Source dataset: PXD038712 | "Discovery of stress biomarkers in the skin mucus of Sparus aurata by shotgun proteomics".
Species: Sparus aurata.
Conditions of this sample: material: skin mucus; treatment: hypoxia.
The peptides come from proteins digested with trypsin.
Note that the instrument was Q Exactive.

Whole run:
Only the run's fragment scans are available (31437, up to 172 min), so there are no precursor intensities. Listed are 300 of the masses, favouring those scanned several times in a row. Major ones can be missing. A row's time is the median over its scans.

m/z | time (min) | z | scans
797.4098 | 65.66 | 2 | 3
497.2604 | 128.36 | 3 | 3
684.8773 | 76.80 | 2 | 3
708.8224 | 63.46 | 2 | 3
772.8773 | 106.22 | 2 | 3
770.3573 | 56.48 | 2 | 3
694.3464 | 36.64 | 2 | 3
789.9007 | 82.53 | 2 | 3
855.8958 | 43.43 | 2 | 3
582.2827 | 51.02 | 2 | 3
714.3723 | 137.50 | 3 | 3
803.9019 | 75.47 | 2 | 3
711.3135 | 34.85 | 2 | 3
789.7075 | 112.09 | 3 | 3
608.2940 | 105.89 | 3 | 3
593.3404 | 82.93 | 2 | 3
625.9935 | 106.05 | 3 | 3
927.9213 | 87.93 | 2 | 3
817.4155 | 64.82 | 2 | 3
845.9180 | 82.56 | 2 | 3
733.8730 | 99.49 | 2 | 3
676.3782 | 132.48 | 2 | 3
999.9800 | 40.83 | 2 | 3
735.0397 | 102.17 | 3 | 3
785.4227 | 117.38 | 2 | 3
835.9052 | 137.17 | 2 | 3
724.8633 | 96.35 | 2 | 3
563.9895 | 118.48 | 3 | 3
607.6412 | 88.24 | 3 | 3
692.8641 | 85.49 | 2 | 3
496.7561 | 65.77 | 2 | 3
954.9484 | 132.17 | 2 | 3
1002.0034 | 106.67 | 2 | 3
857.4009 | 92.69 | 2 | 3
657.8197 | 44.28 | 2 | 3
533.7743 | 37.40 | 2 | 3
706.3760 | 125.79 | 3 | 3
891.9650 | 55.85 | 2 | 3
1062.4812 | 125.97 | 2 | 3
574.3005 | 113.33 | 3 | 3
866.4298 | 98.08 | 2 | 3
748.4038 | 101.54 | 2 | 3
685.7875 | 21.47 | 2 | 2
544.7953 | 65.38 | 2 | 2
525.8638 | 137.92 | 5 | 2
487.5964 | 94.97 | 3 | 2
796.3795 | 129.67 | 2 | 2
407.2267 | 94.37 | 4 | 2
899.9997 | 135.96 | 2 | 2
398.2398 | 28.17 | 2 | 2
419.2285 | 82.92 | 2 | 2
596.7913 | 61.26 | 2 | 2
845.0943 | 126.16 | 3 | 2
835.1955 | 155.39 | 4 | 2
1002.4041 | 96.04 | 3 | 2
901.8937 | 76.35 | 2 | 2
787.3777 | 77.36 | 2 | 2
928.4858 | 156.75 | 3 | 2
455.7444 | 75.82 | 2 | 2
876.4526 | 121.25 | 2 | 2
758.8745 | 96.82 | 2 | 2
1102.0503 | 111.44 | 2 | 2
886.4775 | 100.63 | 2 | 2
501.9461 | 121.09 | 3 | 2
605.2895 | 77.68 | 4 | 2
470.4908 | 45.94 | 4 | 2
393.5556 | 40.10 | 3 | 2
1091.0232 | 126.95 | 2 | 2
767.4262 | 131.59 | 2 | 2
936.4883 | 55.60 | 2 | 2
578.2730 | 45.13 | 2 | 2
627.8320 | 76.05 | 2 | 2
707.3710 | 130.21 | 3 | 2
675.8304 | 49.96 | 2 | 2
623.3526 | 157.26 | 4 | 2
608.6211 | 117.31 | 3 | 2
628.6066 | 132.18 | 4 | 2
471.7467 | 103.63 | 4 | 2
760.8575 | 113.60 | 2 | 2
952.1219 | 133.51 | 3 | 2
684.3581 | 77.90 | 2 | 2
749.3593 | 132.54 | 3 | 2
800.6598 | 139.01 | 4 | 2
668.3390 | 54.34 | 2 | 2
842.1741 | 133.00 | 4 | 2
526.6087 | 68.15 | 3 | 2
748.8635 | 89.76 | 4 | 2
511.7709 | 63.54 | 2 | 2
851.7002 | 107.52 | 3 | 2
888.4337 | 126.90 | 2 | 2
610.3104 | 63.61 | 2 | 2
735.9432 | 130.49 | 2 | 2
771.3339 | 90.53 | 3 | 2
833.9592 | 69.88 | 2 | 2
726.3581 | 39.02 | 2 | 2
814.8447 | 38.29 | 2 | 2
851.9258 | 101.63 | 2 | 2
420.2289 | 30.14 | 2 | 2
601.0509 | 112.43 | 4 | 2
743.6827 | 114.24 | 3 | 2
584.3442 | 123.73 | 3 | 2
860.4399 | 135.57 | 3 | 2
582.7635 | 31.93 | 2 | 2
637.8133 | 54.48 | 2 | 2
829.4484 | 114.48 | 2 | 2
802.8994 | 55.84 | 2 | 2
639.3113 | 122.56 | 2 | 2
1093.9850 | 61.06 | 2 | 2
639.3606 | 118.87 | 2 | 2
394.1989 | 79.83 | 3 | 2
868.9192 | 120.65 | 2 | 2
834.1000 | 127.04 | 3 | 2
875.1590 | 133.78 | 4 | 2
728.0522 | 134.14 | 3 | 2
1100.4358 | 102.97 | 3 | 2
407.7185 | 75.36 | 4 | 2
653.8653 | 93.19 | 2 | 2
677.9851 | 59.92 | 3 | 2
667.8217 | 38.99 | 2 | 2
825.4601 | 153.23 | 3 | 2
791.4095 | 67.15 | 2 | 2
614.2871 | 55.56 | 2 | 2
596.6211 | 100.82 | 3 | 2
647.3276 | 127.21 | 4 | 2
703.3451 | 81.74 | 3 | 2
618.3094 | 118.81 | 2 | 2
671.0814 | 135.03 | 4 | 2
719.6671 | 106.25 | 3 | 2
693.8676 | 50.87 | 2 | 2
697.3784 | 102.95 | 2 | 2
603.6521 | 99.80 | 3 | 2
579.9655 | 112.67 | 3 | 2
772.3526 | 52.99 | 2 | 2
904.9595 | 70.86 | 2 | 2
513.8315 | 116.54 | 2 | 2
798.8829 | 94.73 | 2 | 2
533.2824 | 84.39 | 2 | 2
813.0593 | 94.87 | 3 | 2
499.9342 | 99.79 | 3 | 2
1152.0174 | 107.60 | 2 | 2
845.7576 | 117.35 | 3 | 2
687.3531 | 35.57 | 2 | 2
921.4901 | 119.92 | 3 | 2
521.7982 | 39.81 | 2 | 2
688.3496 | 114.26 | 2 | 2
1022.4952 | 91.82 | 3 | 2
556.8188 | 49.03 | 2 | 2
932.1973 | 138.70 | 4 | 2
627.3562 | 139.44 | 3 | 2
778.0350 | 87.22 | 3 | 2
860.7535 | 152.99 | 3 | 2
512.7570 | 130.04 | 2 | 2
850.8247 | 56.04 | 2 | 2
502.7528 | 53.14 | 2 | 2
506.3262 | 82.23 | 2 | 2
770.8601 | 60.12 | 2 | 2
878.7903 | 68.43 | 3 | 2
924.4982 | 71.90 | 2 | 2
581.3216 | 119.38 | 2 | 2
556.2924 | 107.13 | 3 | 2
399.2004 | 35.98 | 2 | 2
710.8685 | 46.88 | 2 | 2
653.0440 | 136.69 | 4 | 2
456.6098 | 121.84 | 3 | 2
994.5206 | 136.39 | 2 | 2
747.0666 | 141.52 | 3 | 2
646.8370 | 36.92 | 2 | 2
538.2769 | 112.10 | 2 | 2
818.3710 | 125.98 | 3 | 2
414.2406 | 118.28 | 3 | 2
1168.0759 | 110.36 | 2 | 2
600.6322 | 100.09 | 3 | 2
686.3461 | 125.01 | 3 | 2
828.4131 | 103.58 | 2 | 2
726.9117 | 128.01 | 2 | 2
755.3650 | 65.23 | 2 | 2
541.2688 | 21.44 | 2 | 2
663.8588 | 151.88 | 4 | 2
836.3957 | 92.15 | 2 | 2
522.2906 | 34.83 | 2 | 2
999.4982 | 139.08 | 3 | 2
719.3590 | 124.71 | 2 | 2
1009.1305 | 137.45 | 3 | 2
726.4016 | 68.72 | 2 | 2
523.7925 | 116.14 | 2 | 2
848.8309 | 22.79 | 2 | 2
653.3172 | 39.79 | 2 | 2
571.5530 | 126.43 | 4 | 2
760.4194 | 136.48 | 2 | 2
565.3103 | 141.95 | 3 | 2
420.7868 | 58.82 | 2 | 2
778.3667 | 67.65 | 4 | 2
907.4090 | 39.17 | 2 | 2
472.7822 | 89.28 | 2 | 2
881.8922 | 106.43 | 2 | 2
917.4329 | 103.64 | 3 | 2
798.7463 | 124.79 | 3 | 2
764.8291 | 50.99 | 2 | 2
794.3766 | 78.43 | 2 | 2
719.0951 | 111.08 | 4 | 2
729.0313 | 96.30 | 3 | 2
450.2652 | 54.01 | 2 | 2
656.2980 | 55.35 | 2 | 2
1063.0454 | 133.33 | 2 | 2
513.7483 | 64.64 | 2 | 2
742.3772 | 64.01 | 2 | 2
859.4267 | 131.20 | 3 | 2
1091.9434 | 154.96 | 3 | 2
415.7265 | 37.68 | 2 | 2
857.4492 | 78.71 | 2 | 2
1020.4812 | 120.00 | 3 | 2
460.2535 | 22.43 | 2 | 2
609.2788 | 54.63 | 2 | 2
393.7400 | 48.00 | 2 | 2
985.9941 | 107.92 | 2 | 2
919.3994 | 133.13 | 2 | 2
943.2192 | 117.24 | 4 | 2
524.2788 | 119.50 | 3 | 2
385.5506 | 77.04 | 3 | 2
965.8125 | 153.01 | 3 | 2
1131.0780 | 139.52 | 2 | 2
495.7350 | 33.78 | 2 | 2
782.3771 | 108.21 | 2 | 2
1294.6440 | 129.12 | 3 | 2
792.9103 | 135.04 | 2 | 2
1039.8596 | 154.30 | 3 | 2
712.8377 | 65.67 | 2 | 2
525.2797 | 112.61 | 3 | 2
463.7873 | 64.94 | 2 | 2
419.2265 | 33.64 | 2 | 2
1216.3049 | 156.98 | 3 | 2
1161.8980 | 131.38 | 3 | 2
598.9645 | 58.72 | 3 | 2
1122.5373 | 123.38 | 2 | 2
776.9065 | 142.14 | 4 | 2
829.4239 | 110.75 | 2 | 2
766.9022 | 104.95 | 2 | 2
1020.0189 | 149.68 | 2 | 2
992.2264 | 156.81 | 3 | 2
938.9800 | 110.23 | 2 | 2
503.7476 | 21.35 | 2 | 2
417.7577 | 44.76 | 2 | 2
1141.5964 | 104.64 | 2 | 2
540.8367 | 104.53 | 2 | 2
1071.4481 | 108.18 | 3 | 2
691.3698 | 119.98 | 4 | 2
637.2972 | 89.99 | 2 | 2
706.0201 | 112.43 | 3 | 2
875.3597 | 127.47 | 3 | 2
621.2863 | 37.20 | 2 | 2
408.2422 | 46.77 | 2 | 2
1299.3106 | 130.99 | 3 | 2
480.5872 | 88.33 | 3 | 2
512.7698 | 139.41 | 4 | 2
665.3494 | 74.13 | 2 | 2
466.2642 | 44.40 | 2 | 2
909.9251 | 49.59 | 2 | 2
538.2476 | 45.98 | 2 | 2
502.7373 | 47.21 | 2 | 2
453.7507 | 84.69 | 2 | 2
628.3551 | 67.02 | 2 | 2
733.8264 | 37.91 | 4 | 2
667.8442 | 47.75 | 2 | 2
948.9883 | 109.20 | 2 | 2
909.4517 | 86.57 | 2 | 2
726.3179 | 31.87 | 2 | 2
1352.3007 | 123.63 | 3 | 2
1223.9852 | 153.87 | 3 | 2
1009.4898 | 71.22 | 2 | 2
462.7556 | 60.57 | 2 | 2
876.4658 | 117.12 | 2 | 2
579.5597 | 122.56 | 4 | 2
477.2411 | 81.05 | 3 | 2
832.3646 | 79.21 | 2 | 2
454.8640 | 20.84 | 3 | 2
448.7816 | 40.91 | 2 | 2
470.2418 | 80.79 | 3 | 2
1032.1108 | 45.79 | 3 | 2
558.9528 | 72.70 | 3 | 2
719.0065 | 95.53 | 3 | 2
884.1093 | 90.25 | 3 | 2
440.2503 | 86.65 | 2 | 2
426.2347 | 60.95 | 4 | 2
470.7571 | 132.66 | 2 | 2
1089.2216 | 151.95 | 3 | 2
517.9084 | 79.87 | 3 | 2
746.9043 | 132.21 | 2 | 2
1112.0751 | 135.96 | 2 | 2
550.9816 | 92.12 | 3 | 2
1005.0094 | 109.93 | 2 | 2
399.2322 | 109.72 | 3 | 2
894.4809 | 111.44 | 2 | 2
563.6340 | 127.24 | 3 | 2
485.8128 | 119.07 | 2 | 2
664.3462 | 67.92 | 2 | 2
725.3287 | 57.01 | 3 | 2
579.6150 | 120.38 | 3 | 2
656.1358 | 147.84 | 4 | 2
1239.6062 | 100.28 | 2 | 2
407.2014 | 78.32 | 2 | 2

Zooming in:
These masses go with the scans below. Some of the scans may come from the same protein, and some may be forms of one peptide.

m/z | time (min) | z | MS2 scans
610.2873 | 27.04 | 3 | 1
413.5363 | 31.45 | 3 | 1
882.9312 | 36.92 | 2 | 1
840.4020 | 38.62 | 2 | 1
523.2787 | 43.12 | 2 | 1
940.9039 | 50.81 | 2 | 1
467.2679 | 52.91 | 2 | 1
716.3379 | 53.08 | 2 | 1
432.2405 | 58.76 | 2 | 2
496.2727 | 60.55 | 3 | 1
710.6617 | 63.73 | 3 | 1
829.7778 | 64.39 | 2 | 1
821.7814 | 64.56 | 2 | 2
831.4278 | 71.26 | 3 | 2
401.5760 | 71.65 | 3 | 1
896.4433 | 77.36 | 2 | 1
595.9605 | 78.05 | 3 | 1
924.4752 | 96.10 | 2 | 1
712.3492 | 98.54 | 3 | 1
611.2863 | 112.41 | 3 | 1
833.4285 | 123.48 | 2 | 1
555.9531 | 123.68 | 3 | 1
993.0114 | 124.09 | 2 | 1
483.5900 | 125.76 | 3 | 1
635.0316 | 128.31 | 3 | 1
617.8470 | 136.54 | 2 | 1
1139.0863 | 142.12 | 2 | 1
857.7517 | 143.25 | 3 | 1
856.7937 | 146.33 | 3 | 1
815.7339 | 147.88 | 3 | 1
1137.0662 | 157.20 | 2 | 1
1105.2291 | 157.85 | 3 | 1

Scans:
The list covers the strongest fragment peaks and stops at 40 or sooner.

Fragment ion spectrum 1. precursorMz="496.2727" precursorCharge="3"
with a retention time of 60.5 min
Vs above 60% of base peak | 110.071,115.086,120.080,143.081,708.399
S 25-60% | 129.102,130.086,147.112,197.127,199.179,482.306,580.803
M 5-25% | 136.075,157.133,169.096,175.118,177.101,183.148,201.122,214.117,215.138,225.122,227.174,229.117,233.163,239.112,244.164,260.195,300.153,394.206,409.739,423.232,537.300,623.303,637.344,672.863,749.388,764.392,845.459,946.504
Labelled peaks:
175.118	y1 +R
482.306	y4 +PLP
708.399	y6 +PE
845.459	y7 +H
423.232	y7^2+
946.504	y8 +T
580.803	y10^2+ +DV
637.344	y11^2+ +L
672.863	y12^2+ +A
143.081	b2 +AA
214.117	b3 +A
115.086	a2
201.122	internal VT
229.117	internal LD
239.112	internal TH
300.153	internal ALD
110.071	H immonium
Match: AAALDVTHPEPLPR (prob. 99%)
Source protein: Zgc:136493 (LOC115579478, A0A671TN04)

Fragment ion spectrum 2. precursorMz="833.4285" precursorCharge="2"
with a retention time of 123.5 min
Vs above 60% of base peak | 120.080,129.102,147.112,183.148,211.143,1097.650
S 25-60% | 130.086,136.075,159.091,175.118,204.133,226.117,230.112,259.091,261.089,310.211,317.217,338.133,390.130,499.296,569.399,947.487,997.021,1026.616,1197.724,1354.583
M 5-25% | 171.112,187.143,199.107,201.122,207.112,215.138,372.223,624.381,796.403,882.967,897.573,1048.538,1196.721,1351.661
Labelled peaks:
147.112	y1 +K
204.133	y2 +G
317.217	y3 +I
1351.661	y12
129.102	y1-H2O
130.086	y1-NH3
120.080	F immonium
159.091	W immonium
Match: KWDTNVIETFDIGK (prob. 90%)
Source protein: START domain-containing protein 10 (STARD10, A0A671VT45)

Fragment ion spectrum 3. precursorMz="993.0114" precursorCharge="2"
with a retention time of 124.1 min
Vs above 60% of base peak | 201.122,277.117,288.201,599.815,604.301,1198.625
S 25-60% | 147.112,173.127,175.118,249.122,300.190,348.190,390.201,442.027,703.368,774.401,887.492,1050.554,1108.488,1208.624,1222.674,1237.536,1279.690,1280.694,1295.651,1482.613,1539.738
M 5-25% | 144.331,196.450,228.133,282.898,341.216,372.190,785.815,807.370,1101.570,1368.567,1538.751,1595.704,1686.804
Labelled peaks:
175.118	y1 +R
288.201	y2 +I
604.301	y6
703.368	y7 +V
774.401	y8 +A
887.492	y9 +L
1050.554	y10 +Y
1208.624	y12 +GT
1295.651	y13 +S
1538.751	y15 +DQ
201.122	b2 +SL
300.190	b3 +V
173.127	a2
228.133	internal AVG
341.216	internal LAVG
348.190	internal YLA
Match: SLVFDQSGTYLAVGGSDIR (prob. 90%)
Source protein: Pre-mRNA-processing factor 19 (PRPF19, A0A671WYI7)

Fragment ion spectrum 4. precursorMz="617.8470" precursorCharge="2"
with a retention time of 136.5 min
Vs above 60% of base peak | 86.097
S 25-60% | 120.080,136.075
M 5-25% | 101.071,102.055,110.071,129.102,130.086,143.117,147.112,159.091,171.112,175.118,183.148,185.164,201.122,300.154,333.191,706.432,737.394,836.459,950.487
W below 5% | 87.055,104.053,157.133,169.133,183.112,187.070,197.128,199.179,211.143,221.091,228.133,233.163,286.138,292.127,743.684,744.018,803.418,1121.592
Labelled peaks:
147.112	y1 +K
333.191	y2 +W
737.394	y6
836.459	y7 +V
1121.592	y10 +GEV
171.112	b2 +LG
300.154	b3 +E
129.102	y1-H2O
130.086	y1-NH3
143.117	a2
187.070	internal GE
286.138	internal GEV
292.127	internal SFG
86.097	L/I immonium
102.055	E immonium
120.080	F immonium
159.091	W immonium
Match: LGEVVSFGLWK (prob. 99%)
Source protein: Complement C3-like (LOC115576905, A0A671YCL8)

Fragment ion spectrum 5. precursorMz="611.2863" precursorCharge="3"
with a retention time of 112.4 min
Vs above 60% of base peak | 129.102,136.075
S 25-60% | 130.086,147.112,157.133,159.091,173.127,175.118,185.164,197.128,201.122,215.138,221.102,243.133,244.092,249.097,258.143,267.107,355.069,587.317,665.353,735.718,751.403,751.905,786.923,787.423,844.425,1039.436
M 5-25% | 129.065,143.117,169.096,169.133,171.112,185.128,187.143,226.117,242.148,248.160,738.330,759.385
Labelled peaks:
147.112	y1 +K
248.160	y2 +T
844.425	y7
267.107	b2 +EH
129.102	y1-H2O
130.086	y1-NH3
249.097	b2-H2O
Match: EHC(cam)SIFDVSHMLQTK (prob. 90%)
Source protein: Aminomethyltransferase (AMT, A0A671YXI7)

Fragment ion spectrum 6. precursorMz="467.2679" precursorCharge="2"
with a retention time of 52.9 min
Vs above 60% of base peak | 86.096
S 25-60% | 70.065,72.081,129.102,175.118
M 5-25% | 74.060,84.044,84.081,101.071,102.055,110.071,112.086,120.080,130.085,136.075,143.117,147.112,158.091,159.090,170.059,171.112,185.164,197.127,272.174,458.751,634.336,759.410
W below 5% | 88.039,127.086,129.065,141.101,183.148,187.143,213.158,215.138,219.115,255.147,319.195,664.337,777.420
Labelled peaks:
175.118	y1 +R
664.337	y5
777.420	y6 +I
759.410	b6
158.091	y1-NH3
458.751	prec-NH3^2+
86.096	L/I immonium
88.039	D immonium
112.086	R-NH3 immonium
120.080	F immonium
Match: RIFNIDR (prob. 95%)
Source protein: Proteasome subunit alpha type (PSMA3, A0A671YKE2)

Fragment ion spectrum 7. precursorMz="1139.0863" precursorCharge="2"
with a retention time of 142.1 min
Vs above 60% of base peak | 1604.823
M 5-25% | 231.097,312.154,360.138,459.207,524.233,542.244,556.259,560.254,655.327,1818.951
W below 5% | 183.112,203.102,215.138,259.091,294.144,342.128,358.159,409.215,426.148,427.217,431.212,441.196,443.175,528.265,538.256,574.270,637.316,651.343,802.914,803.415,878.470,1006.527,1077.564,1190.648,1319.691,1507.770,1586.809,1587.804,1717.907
Labelled peaks:
409.215	y3 +YAR
538.256	y4 +E
651.343	y5 +I
878.470	y7 +QV
1006.527	y8 +Q
1077.564	y9 +A
1190.648	y10 +L
1319.691	y11 +E
1507.770	y13 +ST
1604.823	y14 +P
802.914	y14^2+
1717.907	y15 +I
1818.951	y16 +T
231.097	b2 +TE
360.138	b3 +E
459.207	b4 +V
560.254	b5 +T
1586.809	y14-H2O
1587.804	y14-NH3
342.128	b3-H2O
441.196	b4-H2O
542.244	b5-H2O
655.327	b6-H2O
203.102	a2
431.212	a4
215.138	internal TI
259.091	internal EE
358.159	internal EEV
528.265	internal PSTEL
803.415	y14^2+ isotope
Match: TEEVTIPSTELAQQVIEYAR (prob. 99%)
Source protein: 26S proteasome non-ATPase regulatory subunit 8 (PSMD8, A0A671XM59)

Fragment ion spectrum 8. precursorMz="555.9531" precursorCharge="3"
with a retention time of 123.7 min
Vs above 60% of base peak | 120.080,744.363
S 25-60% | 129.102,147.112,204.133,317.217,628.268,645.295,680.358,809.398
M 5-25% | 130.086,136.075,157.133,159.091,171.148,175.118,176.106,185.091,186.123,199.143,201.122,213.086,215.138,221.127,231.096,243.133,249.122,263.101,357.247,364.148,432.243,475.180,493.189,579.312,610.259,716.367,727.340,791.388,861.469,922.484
Same neutral mass as scan 2, in a different charge state and at about the same time. Recurring here: scan 2's y1, y2 and y3.
Labelled peaks:
147.112	y1 +K
204.133	y2 +G
317.217	y3 +I
432.243	y4 +D
579.312	y5 +F
680.358	y6 +T
809.398	y7 +E
922.484	y8 +I
645.295	b5
744.363	b6 +V
129.102	y1-H2O
130.086	y1-NH3
186.123	y2-H2O
791.388	y7-H2O
628.268	b5-NH3
727.340	b6-NH3
716.367	a6
213.086	internal ET-H2O
215.138	internal IE-CO
221.127	internal TF-CO
231.096	internal ET
243.133	internal IE
249.122	internal TF
263.101	internal FD
364.148	internal TFD
493.189	internal ETFD
120.080	F immonium
159.091	W immonium
Match: KWDTNVIETFDIGK (prob. 99%)
Source protein: START domain-containing protein 10 (STARD10, A0A671VT45)

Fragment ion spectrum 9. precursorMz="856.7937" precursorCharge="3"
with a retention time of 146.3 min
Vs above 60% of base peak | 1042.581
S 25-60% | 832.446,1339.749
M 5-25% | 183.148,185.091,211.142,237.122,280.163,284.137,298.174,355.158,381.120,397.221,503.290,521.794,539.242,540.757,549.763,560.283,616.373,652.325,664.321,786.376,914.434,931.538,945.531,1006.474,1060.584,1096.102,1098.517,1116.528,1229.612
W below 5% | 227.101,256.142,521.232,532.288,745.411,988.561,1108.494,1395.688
Labelled peaks:
503.290	y4
616.373	y5 +L
745.411	y6 +E
832.446	y7 +S
945.531	y8 +L
1042.581	y9 +P
521.794	y9^2+
1339.749	y12 +PSI
284.137	b2 +PW
397.221	b3 +L
560.283	b4 +Y
786.376	b6 +PE
914.434	b7 +Q
1116.528	b9 +TT
1229.612	b10 +L
1098.517	b9-H2O
1395.688	b12-H2O
256.142	a2
532.288	a4
183.148	internal LP-CO
185.091	internal PS
211.142	internal LP
227.101	internal PE
280.163	internal LPS-H2O
298.174	internal LPS
355.158	internal PEQ
Match: PWLYPEQTTLPSIPLSELSIQR (prob. 99%)
Source protein: START domain-containing protein 10 (STARD10, A0A671VT45)

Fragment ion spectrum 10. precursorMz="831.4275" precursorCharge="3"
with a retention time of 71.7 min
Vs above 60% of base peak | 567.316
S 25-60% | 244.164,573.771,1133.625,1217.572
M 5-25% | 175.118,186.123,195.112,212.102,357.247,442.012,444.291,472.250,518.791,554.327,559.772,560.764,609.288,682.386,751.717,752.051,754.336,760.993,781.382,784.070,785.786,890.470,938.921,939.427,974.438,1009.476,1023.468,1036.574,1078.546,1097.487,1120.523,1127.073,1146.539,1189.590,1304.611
Labelled peaks:
244.164	y2 +PK
554.327	y6
682.386	y8 +GA
1036.574	y12
518.791	y12^2+
1133.625	y13 +P
567.316	y13^2+
1078.546	y23^2+
1127.073	y24^2+ +P
751.717	y24^3+
784.070	y25^3+ +P
752.051	y24^3+ isotope
Match: AAPPPSYAPAPMHAPPSAVGAPAAAPK (prob. 90%)
Source protein: Coiled-coil-helix-coiled-coil-helix domain containing 2 (CHCHD2, A0A671WUP4)

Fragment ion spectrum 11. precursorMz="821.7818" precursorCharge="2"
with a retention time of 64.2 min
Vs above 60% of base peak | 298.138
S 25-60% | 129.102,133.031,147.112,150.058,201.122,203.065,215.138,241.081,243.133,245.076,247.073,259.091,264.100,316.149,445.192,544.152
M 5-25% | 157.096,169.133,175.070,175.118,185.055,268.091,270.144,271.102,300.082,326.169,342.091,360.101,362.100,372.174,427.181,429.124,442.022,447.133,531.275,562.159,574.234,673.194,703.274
Labelled peaks:
150.058	y1 +M
264.100	y2 +N
203.065	b2 +DS
316.149	b3 +L
445.192	b4 +E
574.234	b5 +E
703.274	b6 +E
247.073	y2-NH3
362.100	y3-NH3
185.055	b2-H2O
298.138	b3-H2O
427.181	b4-H2O
175.070	a2
201.122	internal SL
215.138	internal LE-CO
241.081	internal EE-H2O
243.133	internal LE
245.076	internal ED
259.091	internal EE
342.091	internal EDD-H2O
360.101	internal EDD
372.174	internal LEE
447.133	internal EDDS
Match: DSLEEEDDSDEDNM (prob. 99%)
Source protein: Proteasome subunit alpha type (PSMA3, A0A671YKE2)

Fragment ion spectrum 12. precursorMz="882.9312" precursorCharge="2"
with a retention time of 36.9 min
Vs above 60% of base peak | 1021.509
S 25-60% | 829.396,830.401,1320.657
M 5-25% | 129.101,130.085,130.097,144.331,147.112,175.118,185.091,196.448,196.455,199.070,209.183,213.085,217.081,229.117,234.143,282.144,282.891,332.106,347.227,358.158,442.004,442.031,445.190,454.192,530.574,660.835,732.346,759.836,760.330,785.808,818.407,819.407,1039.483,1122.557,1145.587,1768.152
Labelled peaks:
147.112	y1 +K
234.143	y2 +S
347.227	y3 +L
1021.509	y10
1122.557	y11 +T
1320.657	y13 +PT
660.835	y13^2+
229.117	b2 +LD
358.158	b3 +E
445.190	b4 +S
129.101	y1-H2O
130.085	y1-NH3
332.106	internal DES
Match: LDESPTTPSSTSSQLSK (prob. 99%)
Source protein: non-specific serine/threonine protein kinase (MAST2, A0A671W6W1)

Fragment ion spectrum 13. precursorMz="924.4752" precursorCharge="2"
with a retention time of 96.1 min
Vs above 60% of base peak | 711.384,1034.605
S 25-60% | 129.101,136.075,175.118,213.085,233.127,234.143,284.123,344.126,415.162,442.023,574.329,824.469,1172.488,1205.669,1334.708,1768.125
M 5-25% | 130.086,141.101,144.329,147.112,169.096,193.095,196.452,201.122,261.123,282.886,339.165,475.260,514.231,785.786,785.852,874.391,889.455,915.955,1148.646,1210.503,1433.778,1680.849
Labelled peaks:
175.118	y1 +R
475.260	y4 +SNV
574.329	y5 +V
711.384	y6 +H
824.469	y7 +L
1034.605	y9 +PL
1148.646	y10 +N
1205.669	y11 +G
1334.708	y12 +E
1433.778	y13 +V
169.096	b2 +AP
284.123	b3 +D
415.162	b4 +M
514.231	b5 +V
141.101	a2
915.955	prec-NH3^2+
213.085	internal PD
344.126	internal PDM
Match: APDMVEGNPLLHVSNVR (prob. 99%)
Source protein: Acyl-CoA thioesterase 9, tandem duplicate 1 (ACOT9, A0A671XFC5)

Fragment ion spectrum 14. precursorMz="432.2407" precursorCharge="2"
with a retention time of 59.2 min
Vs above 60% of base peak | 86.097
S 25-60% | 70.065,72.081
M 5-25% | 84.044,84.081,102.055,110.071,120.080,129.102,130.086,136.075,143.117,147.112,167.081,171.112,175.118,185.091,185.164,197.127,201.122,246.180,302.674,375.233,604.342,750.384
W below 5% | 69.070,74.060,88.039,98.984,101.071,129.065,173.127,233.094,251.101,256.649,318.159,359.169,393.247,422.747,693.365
Labelled peaks:
175.118	y1 +R
375.233	y3 +LS
693.365	y6 +GNF
750.384	y7 +G
171.112	b2 +IG
143.117	a2
86.097	L/I immonium
120.080	F immonium
Match: IGGNFLSR (prob. 99%)
Source protein: Aspartate aminotransferase (GOT2, A0A671UCE4)

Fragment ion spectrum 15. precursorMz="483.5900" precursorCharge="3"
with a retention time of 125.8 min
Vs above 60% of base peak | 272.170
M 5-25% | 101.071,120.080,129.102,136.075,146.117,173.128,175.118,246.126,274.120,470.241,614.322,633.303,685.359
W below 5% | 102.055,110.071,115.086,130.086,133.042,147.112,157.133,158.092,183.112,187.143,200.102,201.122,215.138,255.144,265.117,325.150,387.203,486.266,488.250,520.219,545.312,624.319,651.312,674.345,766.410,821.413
Labelled peaks:
175.118	y1 +R
272.170	y2 +P
486.266	y4 +VD
614.322	y5 +Q
685.359	y6 +A
274.120	b2 +C(cam)I
387.203	b3 +L
488.250	b4 +T
651.312	b5 +Y
158.092	y1-NH3
255.144	y2-NH3
470.241	b4-H2O
633.303	b5-H2O
133.042	a1
246.126	a2
187.143	internal LT-CO
200.102	internal AQ
215.138	internal LT
265.117	internal TY
101.071	Q immonium
136.075	Y immonium
Match: C(cam)ILTYLAQVDPR (prob. 99%)
Source protein: START domain-containing protein 10 (STARD10, A0A671VT45)

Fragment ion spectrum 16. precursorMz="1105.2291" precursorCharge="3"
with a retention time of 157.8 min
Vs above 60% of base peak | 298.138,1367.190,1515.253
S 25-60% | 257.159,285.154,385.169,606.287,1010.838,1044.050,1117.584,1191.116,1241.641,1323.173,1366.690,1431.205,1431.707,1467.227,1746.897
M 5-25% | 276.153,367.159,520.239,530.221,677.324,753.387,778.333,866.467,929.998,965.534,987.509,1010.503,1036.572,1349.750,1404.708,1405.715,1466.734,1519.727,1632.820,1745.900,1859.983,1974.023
Labelled peaks:
276.153	y2 +EK
606.287	y5 +GC(cam)I
677.324	y6 +A
1404.708	y12
1519.727	y13 +D
1632.820	y14 +L
1745.900	y15 +L
929.998	y16^2+ +I
1974.023	y17 +D
987.509	y17^2+
1044.050	y18^2+ +I
1117.584	y19^2+ +F
1191.116	y20^2+ +F
1241.641	y21^2+ +T
1323.173	y22^2+ +Y
1366.690	y23^2+ +S
1431.205	y24^2+ +E
1466.734	y25^2+ +A
1515.253	y26^2+ +P
1010.503	y26^3+
285.154	b3 +GNI
257.159	a3
298.138	internal PAE
385.169	internal PAES
1010.838	y26^3+ isotope
1367.190	y23^2+ isotope
1405.715	y12 isotope
1431.707	y24^2+ isotope
1467.227	y25^2+ isotope
1746.897	y15 isotope
Match: GNIPAESYTFFIDILLDTIRDEIAGC(cam)IEK (prob. 99%)
Source protein: 26S proteasome non-ATPase regulatory subunit 8 (PSMD8, A0A671XM59)

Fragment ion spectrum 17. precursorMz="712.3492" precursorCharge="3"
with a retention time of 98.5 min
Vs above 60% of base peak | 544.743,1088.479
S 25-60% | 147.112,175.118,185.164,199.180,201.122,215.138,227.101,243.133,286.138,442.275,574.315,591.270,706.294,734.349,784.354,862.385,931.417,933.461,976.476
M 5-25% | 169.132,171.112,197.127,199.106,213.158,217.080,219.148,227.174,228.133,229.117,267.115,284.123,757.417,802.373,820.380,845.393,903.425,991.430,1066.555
Labelled peaks:
147.112	y1 +K
734.349	y6
976.476	y8 +LE
784.354	b8
931.417	b9 +F
845.393	y7-H2O
1088.479	y9-NH3
544.743	y9-NH3^2+
903.425	a9
Match: EGRPSGEAFVELETEEDLK (prob. 65%)
Source protein: Heterogeneous nuclear ribonucleoprotein H1 (hnrnph1, A0A671U8X9), if the peptide is right

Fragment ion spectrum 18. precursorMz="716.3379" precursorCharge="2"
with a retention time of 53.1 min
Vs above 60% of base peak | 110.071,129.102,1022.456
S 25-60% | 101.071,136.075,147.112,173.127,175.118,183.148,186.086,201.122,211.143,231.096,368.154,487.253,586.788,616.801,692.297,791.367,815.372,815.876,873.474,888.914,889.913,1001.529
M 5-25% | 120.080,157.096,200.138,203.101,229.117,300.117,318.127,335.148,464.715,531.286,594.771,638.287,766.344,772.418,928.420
Labelled peaks:
175.118	y1 +R
335.148	y2 +C(cam)
692.297	y5 +VEE
791.367	y6 +V
928.420	y7 +H
464.715	y7^2+
594.771	y9^2+ +PY
638.287	y10^2+ +S
157.096	b2 +GV
129.102	a2
110.071	H immonium
136.075	Y immonium
Match: GVSPYHVVEEC(cam)R (prob. 99%)
Source protein: Aspartyl aminopeptidase (DNPEP, A0A671YWT7)

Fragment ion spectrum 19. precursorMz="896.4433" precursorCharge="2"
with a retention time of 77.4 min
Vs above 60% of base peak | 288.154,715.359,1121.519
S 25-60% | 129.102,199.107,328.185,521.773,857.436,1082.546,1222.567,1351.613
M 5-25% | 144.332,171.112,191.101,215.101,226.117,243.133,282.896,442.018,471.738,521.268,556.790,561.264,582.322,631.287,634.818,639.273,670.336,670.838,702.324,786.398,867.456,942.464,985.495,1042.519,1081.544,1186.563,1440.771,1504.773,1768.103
Labelled peaks:
639.273	y6
1121.519	y11
561.264	y11^2+
1222.567	y12 +T
1351.613	y13 +E
215.101	b2 +VD
328.185	b3 +L
129.102	y1-H2O
288.154	y3-NH3
Match: VDLIETPQSAVC(cam)SSASK (prob. 90%)
Source protein: a variant or close relative of Complement C3-like (LOC115576905, A0A671YCL8)

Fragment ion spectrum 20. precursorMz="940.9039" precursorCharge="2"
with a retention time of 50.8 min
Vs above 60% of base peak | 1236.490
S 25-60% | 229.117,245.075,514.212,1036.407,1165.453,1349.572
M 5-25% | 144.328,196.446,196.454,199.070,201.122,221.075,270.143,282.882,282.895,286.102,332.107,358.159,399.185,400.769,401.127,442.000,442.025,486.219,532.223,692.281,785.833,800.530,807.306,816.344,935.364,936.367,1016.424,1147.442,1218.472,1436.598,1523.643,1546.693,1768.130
Labelled peaks:
221.075	y2 +SD
692.281	y6
807.306	y7 +D
935.364	y8 +Q
1036.407	y9 +T
1165.453	y10 +E
1236.490	y11 +A
1349.572	y12 +L
1436.598	y13 +S
1523.643	y14 +S
229.117	b2 +ID
358.159	b3 +E
532.223	b5 +SS
1147.442	y10-H2O
1218.472	y11-H2O
514.212	b5-H2O
201.122	a2
245.075	internal DE
332.107	internal DES
936.367	y8 isotope
Match: IDESSLAETQDREADSD (prob. 99%)
Source protein: START domain-containing protein 10 (STARD10, A0A671VT45)

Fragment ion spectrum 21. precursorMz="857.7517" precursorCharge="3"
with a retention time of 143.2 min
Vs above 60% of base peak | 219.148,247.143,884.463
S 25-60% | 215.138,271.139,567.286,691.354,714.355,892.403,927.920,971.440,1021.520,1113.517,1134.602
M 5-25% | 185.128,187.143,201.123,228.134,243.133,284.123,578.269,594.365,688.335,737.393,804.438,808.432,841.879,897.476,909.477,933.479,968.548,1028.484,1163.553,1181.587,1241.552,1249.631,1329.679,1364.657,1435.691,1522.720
Labelled peaks:
567.286	y5
714.355	y6 +F
884.463	y8 +GL
1021.520	y9 +H
1134.602	y10 +L
1249.631	y11 +D
1364.657	y12 +D
1435.691	y13 +A
1522.720	y14 +S
841.879	y15^2+ +C(cam)
892.403	y16^2+ +T
927.920	y17^2+ +A
971.440	y18^2+ +S
1113.517	y21^2+ +GNL
247.143	b2 +VF
219.148	a2
201.123	internal LS
228.134	internal NL
271.139	internal VGN
Match: VFVGNLSATC(cam)SADDLHGLFSTFGR (prob. 99%)
Source protein: RNA-binding protein 14 (LOC115594122, A0A671VI61)

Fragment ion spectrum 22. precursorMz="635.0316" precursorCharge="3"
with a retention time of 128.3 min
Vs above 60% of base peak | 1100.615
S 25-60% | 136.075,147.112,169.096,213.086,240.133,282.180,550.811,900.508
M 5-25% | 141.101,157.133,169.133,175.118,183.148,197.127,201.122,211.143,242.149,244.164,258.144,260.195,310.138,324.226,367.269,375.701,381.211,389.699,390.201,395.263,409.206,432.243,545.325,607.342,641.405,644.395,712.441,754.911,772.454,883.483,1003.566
Labelled peaks:
147.112	y1 +K
244.164	y2 +P
641.405	y5 +QIR
712.441	y6 +A
1003.566	y9 +GSF
1100.615	y10 +P
550.811	y10^2+
754.911	y14^2+
169.096	b2 +AP
282.180	b3 +L
395.263	b4 +L
607.342	b6 +PD
900.508	b9 +PVP
141.101	a2
367.269	a4
169.133	internal PV-CO
183.148	internal PL-CO
197.127	internal PV
211.143	internal PL
213.086	internal PD
242.149	internal QI
310.138	internal PDP
324.226	internal PLL
409.206	internal PDPV
Match: APLLPDPVPGSFAQIRPK (prob. 99%)
Source protein: RNA-binding protein 14 (LOC115594122, A0A671VI61)
Probably mixed in: VSAIQQVLGDLK [z=2] - b3 258.144, y2 260.195, y4 432.243, y5 545.325, y6 644.395, y7 772.454

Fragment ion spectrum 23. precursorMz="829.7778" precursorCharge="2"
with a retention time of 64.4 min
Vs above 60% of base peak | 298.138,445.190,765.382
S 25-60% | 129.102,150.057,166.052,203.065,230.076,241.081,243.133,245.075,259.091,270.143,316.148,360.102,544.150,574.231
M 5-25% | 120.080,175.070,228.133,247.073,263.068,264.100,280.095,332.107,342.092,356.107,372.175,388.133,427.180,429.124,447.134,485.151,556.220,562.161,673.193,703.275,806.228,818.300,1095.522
Against scan 11, the neutral mass is about 15.99 Da heavier. Recurring here: scan 11's b2, b3, b4, b5 and b6. Moved by the same mass: scan 11's y1 to 166.052, y2 to 280.095.
Labelled peaks:
166.052	y1 +M(ox)
280.095	y2 +N
203.065	b2 +DS
316.148	b3 +L
445.190	b4 +E
574.231	b5 +E
703.275	b6 +E
818.300	b7 +D
263.068	y2-NH3
298.138	b3-H2O
427.180	b4-H2O
556.220	b5-H2O
175.070	a2
230.076	internal DN
241.081	internal EE-H2O
243.133	internal LE
245.075	internal ED
259.091	internal EE
332.107	internal SDE
342.092	internal EDD-H2O
360.102	internal EDD
372.175	internal LEE
388.133	internal EEE
447.134	internal EDDS
Match: DSLEEEDDSDEDNM(ox) (prob. 99%)
Source protein: Proteasome subunit alpha type (PSMA3, A0A671YKE2)

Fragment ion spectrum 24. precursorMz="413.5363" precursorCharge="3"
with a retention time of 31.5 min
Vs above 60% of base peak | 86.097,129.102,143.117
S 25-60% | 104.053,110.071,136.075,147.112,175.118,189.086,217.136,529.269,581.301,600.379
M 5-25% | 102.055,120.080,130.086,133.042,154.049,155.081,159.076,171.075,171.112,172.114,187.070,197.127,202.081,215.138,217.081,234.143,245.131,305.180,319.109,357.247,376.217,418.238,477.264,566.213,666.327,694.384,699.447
Labelled peaks:
175.118	y1 +R
529.269	y4 +PQE
666.327	y5 +H
171.112	b2 +GL
143.117	a2
86.097	L/I immonium
102.055	E immonium
110.071	H immonium
133.042	C(cam) immonium
Match: GLEIC(cam)HPQER (prob. 90%)
Source protein: Acyl-CoA thioesterase 9, tandem duplicate 1 (ACOT9, A0A671XFC5)

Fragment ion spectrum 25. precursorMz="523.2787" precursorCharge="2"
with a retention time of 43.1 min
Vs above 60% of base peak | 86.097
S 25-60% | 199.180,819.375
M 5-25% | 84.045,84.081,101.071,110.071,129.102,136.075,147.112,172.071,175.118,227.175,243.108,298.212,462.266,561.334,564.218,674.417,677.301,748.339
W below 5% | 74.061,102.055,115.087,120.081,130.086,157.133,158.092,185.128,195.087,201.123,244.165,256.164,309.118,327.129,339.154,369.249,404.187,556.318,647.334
Labelled peaks:
175.118	y1 +R
404.187	y3 +ND
564.218	y4 +C(cam)
677.301	y5 +I
339.154	y5^2+
748.339	y6 +A
819.375	y7 +A
227.175	b2 +LI
298.212	b3 +A
369.249	b4 +A
158.092	y1-NH3
199.180	a2
157.133	internal IA-CO
185.128	internal IA
256.164	internal IAA
86.097	L/I immonium
Match: LIAAIC(cam)NDR (prob. 99%)
Source protein: dihydrofolate reductase (zgc:153031, A0A671TSE5)

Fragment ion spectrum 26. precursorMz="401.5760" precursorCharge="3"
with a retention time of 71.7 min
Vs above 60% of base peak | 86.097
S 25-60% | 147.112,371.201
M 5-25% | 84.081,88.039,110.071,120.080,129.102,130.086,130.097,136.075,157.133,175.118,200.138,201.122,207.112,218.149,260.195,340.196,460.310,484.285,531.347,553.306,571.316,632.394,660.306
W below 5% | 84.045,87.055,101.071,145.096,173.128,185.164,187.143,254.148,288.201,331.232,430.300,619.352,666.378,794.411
Labelled peaks:
147.112	y1 +K
260.195	y2 +L
187.143	y3^2+ +L
460.310	y4 +S
531.347	y5 +A
632.394	y6 +T
371.201	b3 +RVD
484.285	b4 +L
571.316	b5 +S
129.102	y1-H2O
130.086	y1-NH3
120.080	b2-NH3^2+
553.306	b5-H2O
173.128	internal LS-CO
201.122	internal LS
84.081	K-NH3 immonium
86.097	L/I immonium
88.039	D immonium
Match: RVDLSTASLLK (prob. 99%)
Source protein: Acyl-CoA thioesterase 9, tandem duplicate 1 (ACOT9, A0A671XFC5)

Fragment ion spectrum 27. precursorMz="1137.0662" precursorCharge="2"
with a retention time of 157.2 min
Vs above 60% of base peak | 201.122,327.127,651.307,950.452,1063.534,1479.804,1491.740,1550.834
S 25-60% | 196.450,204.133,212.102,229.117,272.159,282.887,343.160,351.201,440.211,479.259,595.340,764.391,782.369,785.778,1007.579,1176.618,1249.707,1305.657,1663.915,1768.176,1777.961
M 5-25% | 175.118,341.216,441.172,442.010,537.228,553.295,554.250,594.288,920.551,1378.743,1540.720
Labelled peaks:
204.133	y2 +GK
351.201	y3 +F
479.259	y5 +GA
594.288	y6 +D
651.307	y7 +G
764.391	y8 +L
950.452	y10 +GE
1063.534	y11 +I
1176.618	y12 +I
1305.657	y13 +E
1491.740	y14 +W
229.117	b2 +DI
343.160	b3 +N
440.211	b4 +P
554.250	b5 +N
782.369	b7 +DI
537.228	b5-NH3
201.122	a2
212.102	internal NP
327.127	internal PND
441.172	internal NPND
Match: DINPNDIWEIIGELGDGAFGK (prob. 90%)
Source protein: non-specific serine/threonine protein kinase (STK10, A0A671X4Z8)

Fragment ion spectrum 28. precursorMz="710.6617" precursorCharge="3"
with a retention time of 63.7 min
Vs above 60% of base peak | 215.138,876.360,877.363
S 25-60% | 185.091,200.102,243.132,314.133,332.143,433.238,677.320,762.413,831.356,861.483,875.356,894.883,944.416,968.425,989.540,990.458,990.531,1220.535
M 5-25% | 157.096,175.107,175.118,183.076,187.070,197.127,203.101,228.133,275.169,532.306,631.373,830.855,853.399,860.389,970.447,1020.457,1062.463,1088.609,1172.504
Labelled peaks:
175.118	y1 +R
970.447	y8
1172.504	y10 +SD
830.855	y14^2+
894.883	y16^2+ +GA
944.416	y17^2+ +V
243.132	b2 +EI
215.138	a2
228.133	internal VGA
831.356	y14^2+ isotope
Match: EIVGASTNWSDHQQAMAER (prob. 90%)
Source protein: Acyl-CoA thioesterase 9, tandem duplicate 1 (ACOT9, A0A671XFC5)

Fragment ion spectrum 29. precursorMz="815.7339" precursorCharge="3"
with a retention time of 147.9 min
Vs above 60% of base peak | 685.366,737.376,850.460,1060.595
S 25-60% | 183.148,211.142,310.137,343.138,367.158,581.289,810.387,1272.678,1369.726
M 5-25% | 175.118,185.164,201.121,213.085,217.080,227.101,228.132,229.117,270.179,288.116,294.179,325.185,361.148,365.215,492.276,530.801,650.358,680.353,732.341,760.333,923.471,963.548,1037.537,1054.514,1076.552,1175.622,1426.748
Labelled peaks:
294.179	y2 +FK
365.215	y3 +A
581.289	y5 +SE
680.353	y6 +V
737.376	y7 +G
850.460	y8 +L
963.548	y9 +I
1060.595	y10 +P
530.801	y10^2+
1175.622	y11 +D
1272.678	y12 +P
1369.726	y13 +P
685.366	y13^2+
1426.748	y14 +G
361.148	b3 +SSW
760.333	b7
343.138	b3-H2O
732.341	a7
183.148	internal PI-CO
211.142	internal PI
213.085	internal PD
217.080	internal SE
228.132	internal VQ
270.179	internal LGV
288.116	internal SEA
310.137	internal PPD
367.158	internal GPPD
Match: SSWWGGVQMGPPDPILGVSEAFK (prob. 99%)
Source protein: Aspartate aminotransferase (GOT2, A0A671UCE4)

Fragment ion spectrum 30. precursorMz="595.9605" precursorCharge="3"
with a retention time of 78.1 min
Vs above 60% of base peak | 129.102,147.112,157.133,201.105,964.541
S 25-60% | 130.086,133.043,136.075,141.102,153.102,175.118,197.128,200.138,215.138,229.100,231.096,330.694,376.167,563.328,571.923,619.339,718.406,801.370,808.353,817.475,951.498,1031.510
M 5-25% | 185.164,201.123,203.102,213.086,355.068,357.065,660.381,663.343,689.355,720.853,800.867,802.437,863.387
Labelled peaks:
175.118	y1 +R
689.355	y6
802.437	y7 +L
663.343	y12^2+
720.853	y13^2+ +D
800.867	y14^2+ +C(cam)
157.133	a2
133.043	C(cam) immonium
801.370	y14^2+ isotope
Match: ALC(cam)DATVDHLQASIDR as its M+1 isotope (prob. 90%)
Source protein: Complement C3-like (LOC115576905, A0A671YCL8)

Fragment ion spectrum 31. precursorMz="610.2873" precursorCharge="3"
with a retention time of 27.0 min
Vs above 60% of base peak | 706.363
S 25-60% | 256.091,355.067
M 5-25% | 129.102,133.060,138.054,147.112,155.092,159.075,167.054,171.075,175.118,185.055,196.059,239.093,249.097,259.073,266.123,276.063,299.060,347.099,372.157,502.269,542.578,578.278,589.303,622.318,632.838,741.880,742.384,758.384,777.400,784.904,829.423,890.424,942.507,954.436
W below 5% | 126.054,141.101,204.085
Labelled peaks:
175.118	y1 +R
622.318	y12^2+
706.363	y14^2+ +PA
741.880	y15^2+ +A
777.400	y16^2+ +A
276.063	b2 +DC(cam)
347.099	b3 +A
742.384	y15^2+ isotope
Match: DC(cam)AAPAPSERPTSVSAGR (prob. 90%)
Source protein: non-specific serine/threonine protein kinase (MAST2, A0A671W6W1)

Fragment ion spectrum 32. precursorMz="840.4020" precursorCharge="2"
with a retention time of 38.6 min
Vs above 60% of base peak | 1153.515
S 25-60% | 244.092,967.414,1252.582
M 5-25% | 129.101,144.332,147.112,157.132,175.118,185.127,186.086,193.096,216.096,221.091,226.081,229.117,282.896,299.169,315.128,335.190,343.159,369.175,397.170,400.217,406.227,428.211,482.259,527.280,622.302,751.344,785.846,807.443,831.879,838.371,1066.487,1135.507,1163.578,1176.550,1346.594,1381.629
Labelled peaks:
147.112	y1 +K
335.190	y3 +ST
406.227	y4 +A
622.302	y6 +SE
751.344	y7 +E
838.371	y8 +S
967.414	y9 +E
1066.487	y10 +V
1153.515	y11 +S
1252.582	y12 +V
1381.629	y13 +E
185.127	b2 +LA
299.169	b3 +N
428.211	b4 +E
527.280	b5 +V
129.101	y1-H2O
1135.507	y11-H2O
157.132	a2
400.217	a4
831.879	prec-NH3^2+
186.086	internal AN
216.096	internal NE-CO
226.081	internal NE-H2O
229.117	internal EV
244.092	internal NE
315.128	internal ANE
343.159	internal NEV
Match: LANEVSVESESEASTK (prob. 99%)
Source protein: non-specific serine/threonine protein kinase (STK10, A0A671X4Z8)

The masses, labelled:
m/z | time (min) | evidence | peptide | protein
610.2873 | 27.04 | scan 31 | DC(cam)AAPAPSERPTSVSAGR | MAST2
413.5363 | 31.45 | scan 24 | GLEIC(cam)HPQER | ACOT9
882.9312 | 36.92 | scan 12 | LDESPTTPSSTSSQLSK | MAST2
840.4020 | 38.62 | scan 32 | LANEVSVESESEASTK | STK10
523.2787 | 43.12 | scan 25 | LIAAIC(cam)NDR | dihydrofolate reductase (A0A671TSE5)
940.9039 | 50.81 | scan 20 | IDESSLAETQDREADSD | STARD10
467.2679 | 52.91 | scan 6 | RIFNIDR | PSMA3
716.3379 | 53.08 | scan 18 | GVSPYHVVEEC(cam)R | DNPEP
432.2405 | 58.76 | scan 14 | IGGNFLSR | GOT2
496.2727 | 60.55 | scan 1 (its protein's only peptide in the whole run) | AAALDVTHPEPLPR | Zgc:136493 (A0A671TN04) (rests on one peptide)
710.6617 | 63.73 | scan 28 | EIVGASTNWSDHQQAMAER | ACOT9
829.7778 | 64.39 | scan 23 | DSLEEEDDSDEDNM(ox) | PSMA3
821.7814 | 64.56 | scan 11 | DSLEEEDDSDEDNM | PSMA3
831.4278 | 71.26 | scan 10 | AAPPPSYAPAPMHAPPSAVGAPAAAPK | CHCHD2
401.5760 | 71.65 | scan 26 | RVDLSTASLLK | ACOT9
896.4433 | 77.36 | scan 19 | VDLIETPQSAVC(cam)SSASK | a variant or close relative of Complement C3-like (A0A671YCL8)
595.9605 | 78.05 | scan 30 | ALC(cam)DATVDHLQASIDR as its M+1 isotope | Complement C3-like (A0A671YCL8)
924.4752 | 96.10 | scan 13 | APDMVEGNPLLHVSNVR | ACOT9
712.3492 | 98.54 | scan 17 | EGRPSGEAFVELETEEDLK (uncertain) | hnrnph1, if the peptide is right
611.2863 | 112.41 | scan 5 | EHC(cam)SIFDVSHMLQTK | AMT
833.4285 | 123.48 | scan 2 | KWDTNVIETFDIGK | STARD10
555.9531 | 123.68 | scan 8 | KWDTNVIETFDIGK | STARD10
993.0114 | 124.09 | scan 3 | SLVFDQSGTYLAVGGSDIR | PRPF19
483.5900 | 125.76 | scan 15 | C(cam)ILTYLAQVDPR | STARD10
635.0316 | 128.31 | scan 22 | APLLPDPVPGSFAQIRPK | RNA-binding protein 14 (A0A671VI61)
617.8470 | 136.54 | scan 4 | LGEVVSFGLWK | Complement C3-like (A0A671YCL8)
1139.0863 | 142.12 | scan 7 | TEEVTIPSTELAQQVIEYAR | PSMD8
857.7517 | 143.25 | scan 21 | VFVGNLSATC(cam)SADDLHGLFSTFGR | RNA-binding protein 14 (A0A671VI61)
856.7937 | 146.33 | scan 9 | PWLYPEQTTLPSIPLSELSIQR | STARD10
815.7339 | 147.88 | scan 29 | SSWWGGVQMGPPDPILGVSEAFK | GOT2
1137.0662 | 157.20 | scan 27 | DINPNDIWEIIGELGDGAFGK | STK10
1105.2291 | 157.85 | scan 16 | GNIPAESYTFFIDILLDTIRDEIAGC(cam)IEK | PSMD8

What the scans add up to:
- Scans 2, 8, 9, 15 and 20: 4 peptides of START domain-containing protein 10 (STARD10, A0A671VT45). These scans cover residues 143-156, 230-241, 284-305 and 312-328 of its 328 residues.
- Scans 4, 19 and 30: 3 peptides of Complement C3-like (LOC115576905, A0A671YCL8) or of its close relatives.
- Scans 6, 11 and 23: 2 peptides of Proteasome subunit alpha type (PSMA3, A0A671YKE2). These scans cover residues 66-72 and 242-255 of its 255 residues.
- Scans 7 and 16: 2 peptides of 26S proteasome non-ATPase regulatory subunit 8 (PSMD8, A0A671XM59). These scans cover residues 164-192 and 240-259 of its 265 residues.
- Scans 12 and 31: 2 peptides of non-specific serine/threonine protein kinase (MAST2, A0A671W6W1). These scans cover residues 902-918 and 1764-1781 of its 1839 residues.
- Scans 13, 24, 26 and 28: 4 peptides of Acyl-CoA thioesterase 9, tandem duplicate 1 (ACOT9, A0A671XFC5). These scans cover residues 31-47, 52-70, 246-256 and 301-310 of its 434 residues.
- Scans 14 and 29: 2 peptides of Aspartate aminotransferase (GOT2, A0A671UCE4). These scans cover residues 28-50 and 138-145 of its 428 residues.
- Scans 21 and 22: 2 peptides of RNA-binding protein 14 (LOC115594122, A0A671VI61). These scans cover residues 84-107 and 333-350 of its 540 residues.
- Scans 27 and 32: 2 peptides of non-specific serine/threonine protein kinase (STK10, A0A671X4Z8). These scans cover residues 30-50 and 414-429 of its 1039 residues.